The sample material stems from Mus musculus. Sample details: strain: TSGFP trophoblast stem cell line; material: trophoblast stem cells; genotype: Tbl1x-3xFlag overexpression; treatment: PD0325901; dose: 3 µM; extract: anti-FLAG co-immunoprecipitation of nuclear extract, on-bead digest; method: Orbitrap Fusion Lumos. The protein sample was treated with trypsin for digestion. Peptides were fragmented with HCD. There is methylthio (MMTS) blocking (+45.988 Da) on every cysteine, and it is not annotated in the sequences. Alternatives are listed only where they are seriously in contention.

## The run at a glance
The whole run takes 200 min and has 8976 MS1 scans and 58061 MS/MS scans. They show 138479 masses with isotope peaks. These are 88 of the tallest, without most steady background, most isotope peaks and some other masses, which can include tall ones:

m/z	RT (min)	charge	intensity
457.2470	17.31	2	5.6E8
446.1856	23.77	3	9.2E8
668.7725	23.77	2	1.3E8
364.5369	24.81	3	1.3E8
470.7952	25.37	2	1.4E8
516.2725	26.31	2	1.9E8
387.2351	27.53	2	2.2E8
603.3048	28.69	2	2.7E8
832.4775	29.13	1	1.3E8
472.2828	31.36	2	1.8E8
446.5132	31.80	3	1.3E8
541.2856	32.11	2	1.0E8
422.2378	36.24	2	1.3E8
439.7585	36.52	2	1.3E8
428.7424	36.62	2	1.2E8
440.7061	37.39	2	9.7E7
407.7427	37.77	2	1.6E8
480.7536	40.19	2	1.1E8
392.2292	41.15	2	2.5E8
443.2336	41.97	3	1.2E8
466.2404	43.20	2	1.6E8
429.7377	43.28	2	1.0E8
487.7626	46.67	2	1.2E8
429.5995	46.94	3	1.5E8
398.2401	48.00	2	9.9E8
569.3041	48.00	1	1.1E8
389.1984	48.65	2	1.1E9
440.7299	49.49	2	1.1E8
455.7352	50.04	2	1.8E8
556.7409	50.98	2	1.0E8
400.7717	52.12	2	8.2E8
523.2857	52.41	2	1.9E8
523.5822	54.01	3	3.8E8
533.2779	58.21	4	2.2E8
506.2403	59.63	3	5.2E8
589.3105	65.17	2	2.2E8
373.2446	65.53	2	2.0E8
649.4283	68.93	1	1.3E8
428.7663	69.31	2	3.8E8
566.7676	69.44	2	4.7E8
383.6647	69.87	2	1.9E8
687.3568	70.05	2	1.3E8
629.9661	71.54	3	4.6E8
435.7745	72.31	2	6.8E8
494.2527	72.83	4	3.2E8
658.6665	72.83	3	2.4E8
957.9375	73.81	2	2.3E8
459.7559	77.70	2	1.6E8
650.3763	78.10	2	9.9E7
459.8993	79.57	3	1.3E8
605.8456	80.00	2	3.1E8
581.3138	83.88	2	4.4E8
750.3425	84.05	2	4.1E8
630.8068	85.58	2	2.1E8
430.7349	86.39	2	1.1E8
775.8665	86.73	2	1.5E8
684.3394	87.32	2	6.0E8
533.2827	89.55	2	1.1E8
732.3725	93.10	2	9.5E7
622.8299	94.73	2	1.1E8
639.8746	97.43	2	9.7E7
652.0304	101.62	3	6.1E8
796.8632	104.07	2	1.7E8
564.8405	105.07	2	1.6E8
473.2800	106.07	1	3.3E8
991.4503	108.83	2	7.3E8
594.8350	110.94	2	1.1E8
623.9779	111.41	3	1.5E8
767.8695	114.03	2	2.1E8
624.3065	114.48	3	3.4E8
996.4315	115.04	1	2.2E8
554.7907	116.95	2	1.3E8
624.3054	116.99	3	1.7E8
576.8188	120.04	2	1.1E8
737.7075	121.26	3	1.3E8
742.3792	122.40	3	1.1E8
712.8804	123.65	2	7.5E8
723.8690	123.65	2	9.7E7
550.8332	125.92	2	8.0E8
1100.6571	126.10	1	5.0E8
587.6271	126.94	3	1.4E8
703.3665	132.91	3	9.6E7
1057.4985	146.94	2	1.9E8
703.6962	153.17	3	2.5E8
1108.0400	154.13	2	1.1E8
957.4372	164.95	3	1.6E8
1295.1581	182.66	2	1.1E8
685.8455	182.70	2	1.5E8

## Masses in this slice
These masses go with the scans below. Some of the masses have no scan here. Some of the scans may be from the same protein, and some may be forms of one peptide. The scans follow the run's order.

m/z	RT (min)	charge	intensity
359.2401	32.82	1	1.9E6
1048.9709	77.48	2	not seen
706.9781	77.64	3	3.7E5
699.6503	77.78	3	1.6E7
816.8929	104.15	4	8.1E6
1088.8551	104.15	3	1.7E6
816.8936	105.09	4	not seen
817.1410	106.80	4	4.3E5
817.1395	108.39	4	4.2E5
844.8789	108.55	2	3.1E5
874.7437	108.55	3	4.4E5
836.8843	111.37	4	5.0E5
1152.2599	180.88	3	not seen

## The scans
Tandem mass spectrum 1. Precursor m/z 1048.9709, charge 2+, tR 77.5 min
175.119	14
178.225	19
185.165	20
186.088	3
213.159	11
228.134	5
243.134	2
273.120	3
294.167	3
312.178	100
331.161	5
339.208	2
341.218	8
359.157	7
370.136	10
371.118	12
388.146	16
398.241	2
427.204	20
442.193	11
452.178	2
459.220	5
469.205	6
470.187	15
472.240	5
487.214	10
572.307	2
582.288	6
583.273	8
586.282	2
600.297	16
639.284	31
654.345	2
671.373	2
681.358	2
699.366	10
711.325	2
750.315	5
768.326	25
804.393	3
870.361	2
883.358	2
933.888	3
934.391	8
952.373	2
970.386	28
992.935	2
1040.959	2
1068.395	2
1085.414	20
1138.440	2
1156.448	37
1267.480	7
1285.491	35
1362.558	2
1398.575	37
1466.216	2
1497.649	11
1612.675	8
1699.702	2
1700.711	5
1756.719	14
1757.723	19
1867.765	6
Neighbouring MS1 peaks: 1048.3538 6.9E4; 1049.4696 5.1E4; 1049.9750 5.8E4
Fragment annotation: y1 at 175.119, a2 at 185.165, internal QG at 186.088, b2 at 213.159, internal VQ at 228.134, internal LE at 243.134, internal QGS at 273.120, y2-18 at 294.167, y2 at 312.178, b3 at 341.218, internal GSDV at 359.157, internal QGSD at 388.146, b4 at 398.241, y3 at 427.204, a6 at 572.307, b6-18 at 582.288, b6-17 at 583.273, b6 at 600.297, y5 at 639.284, a7 at 671.373, b7-18 at 681.358, b7 at 699.366, y6-18 at 750.315, y6 at 768.326, y16-17^2 at 870.361, y7 at 883.358, y17-18^2 at 933.888, y8-18 at 952.373, y8 at 970.386, y9-17 at 1068.395, y9 at 1085.414, y10-18 at 1138.440, y10 at 1156.448, y11-18 at 1267.480, y11 at 1285.491, y12 at 1398.575, y13 at 1497.649, y14 at 1612.675, y15 at 1699.702, y16 at 1756.719, y16 iso1 at 1757.723, y17-17 at 1867.765
Candidates:
* IVQGSDVLEADSDEPDDHR - 99%
Source protein: Probable helicase senataxin (Setx, A2AKX3)

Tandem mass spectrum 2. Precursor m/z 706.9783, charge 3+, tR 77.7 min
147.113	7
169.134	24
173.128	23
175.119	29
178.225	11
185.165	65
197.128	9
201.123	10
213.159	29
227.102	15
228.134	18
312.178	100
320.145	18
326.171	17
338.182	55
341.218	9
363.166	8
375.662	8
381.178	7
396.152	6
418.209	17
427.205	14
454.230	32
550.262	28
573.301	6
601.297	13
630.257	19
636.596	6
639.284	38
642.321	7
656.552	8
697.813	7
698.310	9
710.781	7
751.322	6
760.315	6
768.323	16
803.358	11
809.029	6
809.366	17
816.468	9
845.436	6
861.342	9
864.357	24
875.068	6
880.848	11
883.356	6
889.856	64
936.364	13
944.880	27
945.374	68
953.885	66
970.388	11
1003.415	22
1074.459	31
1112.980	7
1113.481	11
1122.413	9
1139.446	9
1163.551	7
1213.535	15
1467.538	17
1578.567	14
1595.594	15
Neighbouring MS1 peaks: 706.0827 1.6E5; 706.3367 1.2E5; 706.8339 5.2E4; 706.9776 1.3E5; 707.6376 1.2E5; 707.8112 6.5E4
Compared with scan 1, the neutral mass is about 21.99 Da heavier. Recurring here: scan 1's b3, y1, y2, y3, y5, y6, y7 and y8.
Fragment annotation: y1 at 175.119, a2 at 185.165, b2 at 213.159, internal EP at 227.102, internal VQ at 228.134, y2 at 312.178, y5^2 at 320.145, b3 at 341.218, y6-18^2 at 375.662, y3 at 427.205, y5 at 639.284, y12^2 at 710.781, y13^2 at 760.315, y6 at 768.323, y15^2 at 861.342, y16-18^2 at 880.848, y7 at 883.356, y16^2 at 889.856, y17-18^2 at 944.880, y17-17^2 at 945.374, y17^2 at 953.885, y8 at 970.388, y18^2 at 1003.415
Candidates:
* IVQGSDVLEADSDEPDDHR plus a sodium ion in place of a proton (+21.982 Da), site not determined - 90%
Source protein: Probable helicase senataxin (Setx, A2AKX3)

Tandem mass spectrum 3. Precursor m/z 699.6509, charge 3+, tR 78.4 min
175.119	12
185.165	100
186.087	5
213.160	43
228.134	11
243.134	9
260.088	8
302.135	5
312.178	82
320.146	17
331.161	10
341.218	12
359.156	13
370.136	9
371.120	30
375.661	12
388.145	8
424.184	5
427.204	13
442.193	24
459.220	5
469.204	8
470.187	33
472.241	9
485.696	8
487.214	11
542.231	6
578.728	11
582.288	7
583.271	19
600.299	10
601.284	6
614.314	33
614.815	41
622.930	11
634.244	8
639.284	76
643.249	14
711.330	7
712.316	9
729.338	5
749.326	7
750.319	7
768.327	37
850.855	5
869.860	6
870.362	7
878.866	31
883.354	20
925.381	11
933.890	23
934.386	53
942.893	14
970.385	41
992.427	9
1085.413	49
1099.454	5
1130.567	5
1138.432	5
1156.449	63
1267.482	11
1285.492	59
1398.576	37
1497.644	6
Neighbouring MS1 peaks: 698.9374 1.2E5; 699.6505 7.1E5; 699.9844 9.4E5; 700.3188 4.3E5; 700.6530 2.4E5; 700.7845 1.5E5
Same neutral mass as scan 1, in a different charge state. The peaks in common include that scan's y6, y7, y8, y9, y10, y11, y12 and y13.
Fragment annotation: y1 at 175.119, a2 at 185.165, internal QG at 186.087, b2 at 213.160, internal VQ at 228.134, internal LE at 243.134, internal GSD at 260.088, internal SDV at 302.135, y2 at 312.178, y5^2 at 320.146, b3 at 341.218, internal GSDV at 359.156, y6-18^2 at 375.661, internal QGSD at 388.145, y3 at 427.204, y8^2 at 485.696, y4 at 542.231, y10^2 at 578.728, b6-18 at 582.288, b6-17 at 583.271, b6 at 600.299, y11-18^2 at 634.244, y5 at 639.284, y11^2 at 643.249, y13^2 at 749.326, y6-18 at 750.319, y6 at 768.327, y16-18^2 at 869.860, y16-18^2 iso1 at 870.362, y16^2 at 878.866, y7 at 883.354, y17-18^2 at 933.890, y17-17^2 at 934.386, y17^2 at 942.893, y8 at 970.385, y18^2 at 992.427, y9 at 1085.413, y10-18 at 1138.432, y10 at 1156.449, y11-18 at 1267.482, y11 at 1285.492, y12 at 1398.576, y13 at 1497.644
Candidates:
* IVQGSDVLEADSDEPDDHR - 99%
Source protein: Probable helicase senataxin (Setx, A2AKX3)

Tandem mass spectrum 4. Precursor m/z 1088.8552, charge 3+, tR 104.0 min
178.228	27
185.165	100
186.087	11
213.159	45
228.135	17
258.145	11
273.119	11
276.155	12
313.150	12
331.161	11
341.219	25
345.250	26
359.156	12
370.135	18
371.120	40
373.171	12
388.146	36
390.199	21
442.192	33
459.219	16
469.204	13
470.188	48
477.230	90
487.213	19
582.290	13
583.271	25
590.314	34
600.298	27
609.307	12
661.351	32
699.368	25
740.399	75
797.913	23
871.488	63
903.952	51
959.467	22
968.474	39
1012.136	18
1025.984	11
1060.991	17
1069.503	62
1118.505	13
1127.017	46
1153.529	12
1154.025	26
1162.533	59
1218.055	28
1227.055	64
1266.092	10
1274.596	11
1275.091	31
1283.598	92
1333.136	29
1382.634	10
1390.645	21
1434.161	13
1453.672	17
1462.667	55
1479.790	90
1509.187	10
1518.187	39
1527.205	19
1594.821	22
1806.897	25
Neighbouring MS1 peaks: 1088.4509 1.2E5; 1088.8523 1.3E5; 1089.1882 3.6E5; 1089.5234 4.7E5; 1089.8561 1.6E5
Compared with scan 3, the neutral mass is about 1167.61 Da heavier. The peaks in common include scan 3's b2, b3 and b6. Moved by the same mass, divided by the ion's charge: scan 3's y2 to 1479.790 (y13 here), y3 to 1594.821 (y14 here), y5 to 1806.897 (y16 here), y5^2 to 903.952 (y16^2 here), y8^2 to 1069.503 (y19^2 here).
Fragment annotation: a2 at 185.165, internal QG at 186.087, b2 at 213.159, internal VQ at 228.135, y2-18 at 258.145, internal QGS at 273.119, y2 at 276.155, b3 at 341.219, internal GSDV at 359.156, y3-17 at 373.171, internal QGSD at 388.146, y3 at 390.199, y4-18 at 459.219, y4 at 477.230, b6-18 at 582.290, b6-17 at 583.271, y5 at 590.314, b6 at 600.298, y6 at 661.351, b7 at 699.368, y13^2 at 740.399, y14^2 at 797.913, y8 at 871.488, y16^2 at 903.952, y17-18^2 at 959.467, y17^2 at 968.474, y18^2 at 1025.984, y19-17^2 at 1060.991, y19^2 at 1069.503, y20-17^2 at 1118.505, y20^2 at 1127.017, y21-18^2 at 1153.529, y21-17^2 at 1154.025, y21^2 at 1162.533, y22-18^2 at 1218.055, y22^2 at 1227.055, y23-18^2 at 1274.596, y23-17^2 at 1275.091, y23^2 at 1283.598, y24^2 at 1333.136, y25^2 at 1390.645, y26^2 at 1434.161, y27-18^2 at 1453.672, y27^2 at 1462.667, y13 at 1479.790, y28-17^2 at 1518.187, y14 at 1594.821, y16 at 1806.897
Candidates:
* IVQGSDVLEADSDEPDDHRVSEPLAISNEK - 99%
Source protein: Probable helicase senataxin (Setx, A2AKX3)

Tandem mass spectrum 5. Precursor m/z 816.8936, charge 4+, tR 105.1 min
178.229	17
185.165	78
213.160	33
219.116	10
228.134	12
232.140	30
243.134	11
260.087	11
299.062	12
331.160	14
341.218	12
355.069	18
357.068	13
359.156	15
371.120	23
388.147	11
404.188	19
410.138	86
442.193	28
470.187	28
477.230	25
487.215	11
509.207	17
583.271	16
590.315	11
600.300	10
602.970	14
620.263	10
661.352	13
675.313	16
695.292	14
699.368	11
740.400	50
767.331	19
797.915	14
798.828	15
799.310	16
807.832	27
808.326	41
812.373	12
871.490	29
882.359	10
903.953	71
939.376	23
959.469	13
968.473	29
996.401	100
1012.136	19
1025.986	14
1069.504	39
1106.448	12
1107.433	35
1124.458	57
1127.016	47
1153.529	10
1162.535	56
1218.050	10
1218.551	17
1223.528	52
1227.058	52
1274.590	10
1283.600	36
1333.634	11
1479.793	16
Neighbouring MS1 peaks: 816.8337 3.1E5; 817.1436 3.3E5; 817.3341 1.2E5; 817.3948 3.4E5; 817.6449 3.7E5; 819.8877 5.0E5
Same neutral mass as scan 4, at another charge. Recurring here: that scan's y16^2, y17^2, y18^2, y19^2, y20^2, y21^2, y22^2 and y23^2.
Fragment annotation: a2 at 185.165, b2 at 213.160, internal VQ at 228.134, internal LE at 243.134, internal GSD at 260.087, b3 at 341.218, internal GSDV at 359.156, internal QGSD at 388.147, y4 at 477.230, b6-17 at 583.271, y5 at 590.315, b6 at 600.300, y16^3 at 602.970, y6 at 661.352, b7 at 699.368, y13^2 at 740.400, y14^2 at 797.915, y8 at 871.490, y16^2 at 903.953, y17-18^2 at 959.469, y17^2 at 968.473, y18^2 at 1025.986, y19^2 at 1069.504, y20^2 at 1127.016, y21-18^2 at 1153.529, y21^2 at 1162.535, y22-18^2 at 1218.050, y22-17^2 at 1218.551, y22^2 at 1227.058, y23-18^2 at 1274.590, y23^2 at 1283.600, y13 at 1479.793
Candidates:
* IVQGSDVLEADSDEPDDHRVSEPLAISNEK - 99%
Source protein: Probable helicase senataxin (Setx, A2AKX3)

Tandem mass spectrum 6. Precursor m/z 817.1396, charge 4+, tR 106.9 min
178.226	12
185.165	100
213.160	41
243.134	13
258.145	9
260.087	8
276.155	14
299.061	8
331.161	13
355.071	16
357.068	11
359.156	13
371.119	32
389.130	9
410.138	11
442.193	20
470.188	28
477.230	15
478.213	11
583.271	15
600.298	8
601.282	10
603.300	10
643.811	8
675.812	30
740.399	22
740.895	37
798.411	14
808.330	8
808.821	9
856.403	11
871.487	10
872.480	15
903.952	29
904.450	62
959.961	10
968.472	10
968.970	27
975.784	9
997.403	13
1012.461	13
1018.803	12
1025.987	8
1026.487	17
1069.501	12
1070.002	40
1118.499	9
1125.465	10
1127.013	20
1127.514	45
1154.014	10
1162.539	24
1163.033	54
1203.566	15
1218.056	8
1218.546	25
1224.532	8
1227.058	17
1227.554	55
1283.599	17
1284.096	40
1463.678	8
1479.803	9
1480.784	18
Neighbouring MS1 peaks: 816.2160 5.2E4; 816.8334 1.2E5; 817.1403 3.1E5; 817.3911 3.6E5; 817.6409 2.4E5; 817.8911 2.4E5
Relative to scan 5, the neutral mass is about 0.98 Da heavier. Recurring here: that scan's b2 and b6. Moved by the same mass, divided by the ion's charge: scan 5's y4 to 478.213, y8 to 872.480, y13 to 1480.784, y13^2 to 740.895, y14^2 to 798.411.
Fragment annotation: a2 at 185.165, b2 at 213.160, internal LE at 243.134, y2-18 at 258.145, internal GSD at 260.087, y2 at 276.155, internal GSDV at 359.156, internal ADSD at 389.130, y4 at 478.213, b6-17 at 583.271, b6 at 600.298, y16^3 at 603.300, y13^2 at 740.895, y14^2 at 798.411, y23^3 at 856.403, y8 at 872.480, y16^2 at 904.450, y17-18^2 at 959.961, y17^2 at 968.970, y27^3 at 975.784, y18^2 at 1026.487, y19^2 at 1070.002, y20-18^2 at 1118.499, y20^2 at 1127.514, y21^2 at 1163.033, y22-18^2 at 1218.546, y22^2 at 1227.554, y23^2 at 1284.096, y13 at 1480.784
Candidates:
* IVQGSDVLEADSDEPDDHRVSEPLAISN(deam)EK - 90%
Source protein: Probable helicase senataxin (Setx, A2AKX3)

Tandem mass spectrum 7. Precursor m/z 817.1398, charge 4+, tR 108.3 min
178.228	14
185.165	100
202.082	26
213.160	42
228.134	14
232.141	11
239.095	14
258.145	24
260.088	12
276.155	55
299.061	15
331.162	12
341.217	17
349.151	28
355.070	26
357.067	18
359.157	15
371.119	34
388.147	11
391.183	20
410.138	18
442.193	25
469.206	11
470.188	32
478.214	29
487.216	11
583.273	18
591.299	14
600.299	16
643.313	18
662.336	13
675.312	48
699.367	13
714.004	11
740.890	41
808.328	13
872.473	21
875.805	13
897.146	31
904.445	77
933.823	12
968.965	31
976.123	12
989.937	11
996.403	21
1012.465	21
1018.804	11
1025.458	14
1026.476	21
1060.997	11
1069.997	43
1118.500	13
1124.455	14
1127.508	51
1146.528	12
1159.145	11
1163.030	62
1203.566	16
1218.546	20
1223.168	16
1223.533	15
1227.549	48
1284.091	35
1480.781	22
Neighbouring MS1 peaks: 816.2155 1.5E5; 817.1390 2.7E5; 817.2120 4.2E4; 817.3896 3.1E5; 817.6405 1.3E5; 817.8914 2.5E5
Same precursor as scan 6. Recurring here: that scan's y16^2, y17^2, y18^2, y19^2, y20^2, y21^2, y22^2 and y23^2.
Fragment annotation: a2 at 185.165, b2 at 213.160, internal VQ at 228.134, y2-18 at 258.145, internal GSD at 260.088, y2 at 276.155, b3 at 341.217, internal GSDV at 359.157, internal QGSD at 388.147, y3 at 391.183, y4 at 478.214, b6-17 at 583.273, y5 at 591.299, b6 at 600.299, y6 at 662.336, b7 at 699.367, y13^2 at 740.890, y8 at 872.473, y16^2 at 904.445, y17^2 at 968.965, y18^2 at 1026.476, y19-18^2 at 1060.997, y19^2 at 1069.997, y20-18^2 at 1118.500, y20^2 at 1127.508, y21^2 at 1163.030, y22-18^2 at 1218.546, y22^2 at 1227.549, y23^2 at 1284.091, y13 at 1480.781
Candidates:
* IVQGSDVLEADSDEPDDHRVSEPLAISN(deam)EK - 99%
Source protein: Probable helicase senataxin (Setx, A2AKX3)

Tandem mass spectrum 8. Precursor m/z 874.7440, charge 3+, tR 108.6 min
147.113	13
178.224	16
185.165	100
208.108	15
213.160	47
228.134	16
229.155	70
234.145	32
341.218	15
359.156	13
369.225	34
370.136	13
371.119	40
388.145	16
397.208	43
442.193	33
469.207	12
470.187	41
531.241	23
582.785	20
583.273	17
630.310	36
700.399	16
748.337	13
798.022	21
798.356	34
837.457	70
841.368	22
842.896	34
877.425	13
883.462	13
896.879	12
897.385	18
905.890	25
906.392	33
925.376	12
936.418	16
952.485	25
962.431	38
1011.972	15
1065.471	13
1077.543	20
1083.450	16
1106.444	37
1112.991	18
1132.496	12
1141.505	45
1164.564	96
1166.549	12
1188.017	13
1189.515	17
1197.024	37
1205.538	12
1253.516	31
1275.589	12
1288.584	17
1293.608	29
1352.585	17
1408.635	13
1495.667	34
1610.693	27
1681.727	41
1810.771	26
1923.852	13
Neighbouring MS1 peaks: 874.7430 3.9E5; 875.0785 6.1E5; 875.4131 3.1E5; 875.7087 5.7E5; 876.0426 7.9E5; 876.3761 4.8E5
Relative to scan 3, the neutral mass is about 525.28 Da heavier. The peaks in common include that scan's b2 and b3. Moved by the same mass, divided by the ion's charge: that scan's y1 to 700.399 (y6 here), y2 to 837.457 (y7 here), y3 to 952.485 (y8 here), y5 to 1164.564 (y10 here), y5^2 to 582.785 (y10^2 here).
Fragment annotation: a2 at 185.165, b2 at 213.160, internal VQ at 228.134, y2 at 229.155, b3 at 341.218, internal GSDV at 359.156, internal QGSD at 388.145, y10^2 at 582.785, b6-17 at 583.273, y6 at 700.399, y13^2 at 748.337, y7 at 837.457, y15^2 at 841.368, y16-18^2 at 896.879, y16-18^2 iso1 at 897.385, y16^2 at 905.890, y16^2 iso1 at 906.392, y8 at 952.485, y17^2 at 962.431, y18^2 at 1011.972, y20^2 at 1112.991, y21-18^2 at 1132.496, y21^2 at 1141.505, y10 at 1164.564, y22-17^2 at 1197.024, y22^2 at 1205.538, y11-18 at 1275.589, y11 at 1293.608, y12 at 1408.635, y13 at 1495.667, y14 at 1610.693, y15 at 1681.727, y16 at 1810.771, y17 at 1923.852
Candidates:
* IVQGSDVLEADSDEPDDHRVSEPL - 99%
Source protein: Probable helicase senataxin (Setx, A2AKX3)

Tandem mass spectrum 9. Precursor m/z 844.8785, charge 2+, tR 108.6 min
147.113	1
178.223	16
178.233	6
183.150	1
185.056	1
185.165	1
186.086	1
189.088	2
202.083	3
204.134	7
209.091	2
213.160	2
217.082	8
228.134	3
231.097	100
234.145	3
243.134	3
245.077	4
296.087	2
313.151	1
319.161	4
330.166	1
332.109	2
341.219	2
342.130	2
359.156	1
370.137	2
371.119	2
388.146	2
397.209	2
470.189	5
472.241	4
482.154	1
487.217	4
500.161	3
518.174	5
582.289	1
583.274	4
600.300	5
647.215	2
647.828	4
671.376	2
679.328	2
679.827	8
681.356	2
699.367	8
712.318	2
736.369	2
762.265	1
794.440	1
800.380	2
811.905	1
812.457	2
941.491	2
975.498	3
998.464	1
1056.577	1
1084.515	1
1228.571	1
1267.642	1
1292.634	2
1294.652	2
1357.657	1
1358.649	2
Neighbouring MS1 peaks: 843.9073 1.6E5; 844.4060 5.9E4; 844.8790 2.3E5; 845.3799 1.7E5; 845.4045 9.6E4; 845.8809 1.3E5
Compared with scan 1, this peptide measures about 408.18 Da lighter. The peaks in common include that scan's b2, b3, b6 and b7. Moved by the same mass: scan 1's y5 to 231.097 (y2 here).
Fragment annotation: a2 at 185.165, internal QG at 186.086, b2 at 213.160, internal DE-28 at 217.082, internal VQ at 228.134, y2 at 231.097, internal LE at 243.134, internal DE at 245.077, internal SDE at 332.109, b3 at 341.219, y3-18 at 342.130, internal GSDV at 359.156, internal QGSD at 388.146, b6-18 at 582.289, b6-17 at 583.274, b6 at 600.300, a7 at 671.376, b7-18 at 681.356, b7 at 699.367, b8-18 at 794.440, b8 at 812.457, b9 at 941.491
Candidates:
* IVQGSDVLEADSDEPD - 90%
Source protein: Probable helicase senataxin (Setx, A2AKX3)

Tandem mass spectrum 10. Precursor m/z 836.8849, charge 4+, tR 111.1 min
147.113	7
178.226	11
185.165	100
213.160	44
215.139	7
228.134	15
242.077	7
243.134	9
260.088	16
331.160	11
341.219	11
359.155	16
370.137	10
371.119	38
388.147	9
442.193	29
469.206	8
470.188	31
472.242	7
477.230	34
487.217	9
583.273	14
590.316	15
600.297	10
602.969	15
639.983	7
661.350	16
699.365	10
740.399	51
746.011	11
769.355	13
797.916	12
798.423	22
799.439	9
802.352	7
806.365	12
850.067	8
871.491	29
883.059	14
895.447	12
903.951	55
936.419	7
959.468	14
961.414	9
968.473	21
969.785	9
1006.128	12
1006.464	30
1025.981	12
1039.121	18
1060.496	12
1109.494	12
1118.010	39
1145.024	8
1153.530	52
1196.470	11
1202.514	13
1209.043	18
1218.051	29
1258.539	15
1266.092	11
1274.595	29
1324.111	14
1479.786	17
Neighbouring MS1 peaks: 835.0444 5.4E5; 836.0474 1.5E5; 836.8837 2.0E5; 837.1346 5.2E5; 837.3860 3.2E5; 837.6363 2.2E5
Compared with scan 5, the neutral mass is about 79.97 Da heavier. Recurring here: scan 5's y8, y13, y13^2, y14^2, y16^2, y16^3, y17^2 and y18^2. Moved by the same mass, divided by the ion's charge: that scan's y19^2 to 1109.494, y21^2 to 1202.514.
Fragment annotation: y1 at 147.113, a2 at 185.165, b2 at 213.160, internal LE-28 at 215.139, internal VQ at 228.134, internal GSD-18 at 242.077, internal LE at 243.134, internal GSD at 260.088, b3 at 341.219, internal GSDV at 359.155, internal QGSD at 388.147, y4 at 477.230, b6-17 at 583.273, y5 at 590.316, b6 at 600.297, y16^3 at 602.969, y6 at 661.350, b7 at 699.365, y13^2 at 740.399, y14^2 at 797.916, y14^2 iso1 at 798.423, y8 at 871.491, y16-17^2 at 895.447, y16^2 at 903.951, y17-18^2 at 959.468, y17^2 at 968.473, y18^2 at 1025.981, y19-98^2 at 1060.496, y19^2 at 1109.494, y20-98^2 at 1118.010, y21-98^2 at 1153.530, y21^2 at 1202.514, y22-98^2 at 1218.051, y22-17^2 at 1258.539, y23-98^2 at 1274.595, y24-98^2 at 1324.111, y13 at 1479.786
Candidates:
* IVQGSDVLEADS(ph)DEPDDHRVSEPLAISNEK - 98%
Source protein: Probable helicase senataxin (Setx, A2AKX3)

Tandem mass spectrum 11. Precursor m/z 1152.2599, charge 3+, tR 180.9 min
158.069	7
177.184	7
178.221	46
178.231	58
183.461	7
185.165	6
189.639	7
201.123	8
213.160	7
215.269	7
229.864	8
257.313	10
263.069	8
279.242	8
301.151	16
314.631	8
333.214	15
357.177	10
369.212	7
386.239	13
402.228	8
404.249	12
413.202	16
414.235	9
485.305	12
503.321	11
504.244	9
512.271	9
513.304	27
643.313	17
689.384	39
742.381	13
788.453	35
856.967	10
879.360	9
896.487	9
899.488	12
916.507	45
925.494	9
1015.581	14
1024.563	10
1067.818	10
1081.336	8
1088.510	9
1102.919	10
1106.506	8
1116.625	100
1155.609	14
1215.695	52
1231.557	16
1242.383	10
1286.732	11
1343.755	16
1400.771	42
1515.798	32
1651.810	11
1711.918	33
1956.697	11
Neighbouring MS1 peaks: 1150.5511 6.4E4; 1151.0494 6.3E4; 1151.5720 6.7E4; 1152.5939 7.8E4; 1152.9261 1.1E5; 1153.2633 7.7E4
Fragment annotation: a2 at 185.165, internal LS at 201.123, b2 at 213.160, internal SGGV at 301.151, y3 at 333.214, internal GEVA at 357.177, y4-18 at 386.239, y4 at 404.249, internal VPTD at 413.202, b5 at 414.235, y5-18 at 485.305, y5 at 503.321, internal PTDVV at 512.271, b6 at 513.304, internal PTDVVM at 643.313, y7 at 689.384, y8 at 788.453, y9-17 at 899.488, y9 at 916.507, b10 at 925.494, y10 at 1015.581, b11 at 1024.563, y11 at 1116.625, b12 at 1155.609, y12 at 1215.695, y13 at 1286.732, y14 at 1343.755, y15 at 1400.771, y16 at 1515.798, y18 at 1711.918
Candidates:
* VLSGGVPTDVVMVSASEDPVDGGAVTVQVGEVASVK - 99%
Source protein: Probable helicase senataxin (Setx, A2AKX3)

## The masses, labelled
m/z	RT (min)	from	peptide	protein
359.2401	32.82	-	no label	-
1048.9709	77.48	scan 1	IVQGSDVLEADSDEPDDHR	Setx
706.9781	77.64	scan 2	IVQGSDVLEADSDEPDDHR with a sodium ion in place of a proton (+21.982 Da) (unlocalised)	Setx
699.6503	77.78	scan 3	IVQGSDVLEADSDEPDDHR	Setx
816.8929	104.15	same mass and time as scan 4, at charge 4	IVQGSDVLEADSDEPDDHRVSEPLAISNEK	Setx
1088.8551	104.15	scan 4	IVQGSDVLEADSDEPDDHRVSEPLAISNEK	Setx
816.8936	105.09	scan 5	IVQGSDVLEADSDEPDDHRVSEPLAISNEK	Setx
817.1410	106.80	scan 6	IVQGSDVLEADSDEPDDHRVSEPLAISN(deam)EK	Setx
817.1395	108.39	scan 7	IVQGSDVLEADSDEPDDHRVSEPLAISN(deam)EK	Setx
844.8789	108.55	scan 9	IVQGSDVLEADSDEPD	Setx
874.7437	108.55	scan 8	IVQGSDVLEADSDEPDDHRVSEPL	Setx
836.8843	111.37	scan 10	IVQGSDVLEADS(ph)DEPDDHRVSEPLAISNEK	Setx
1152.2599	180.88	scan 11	VLSGGVPTDVVMVSASEDPVDGGAVTVQVGEVASVK	Setx

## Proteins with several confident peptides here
- Scans 1, 2, 3, 4, 5, 6, 7, 8, 9, 10 and 11: 5 peptides of Probable helicase senataxin (Setx, A2AKX3). These scans cover residues 1365-1394 and 1429-1464 of its 2646 residues.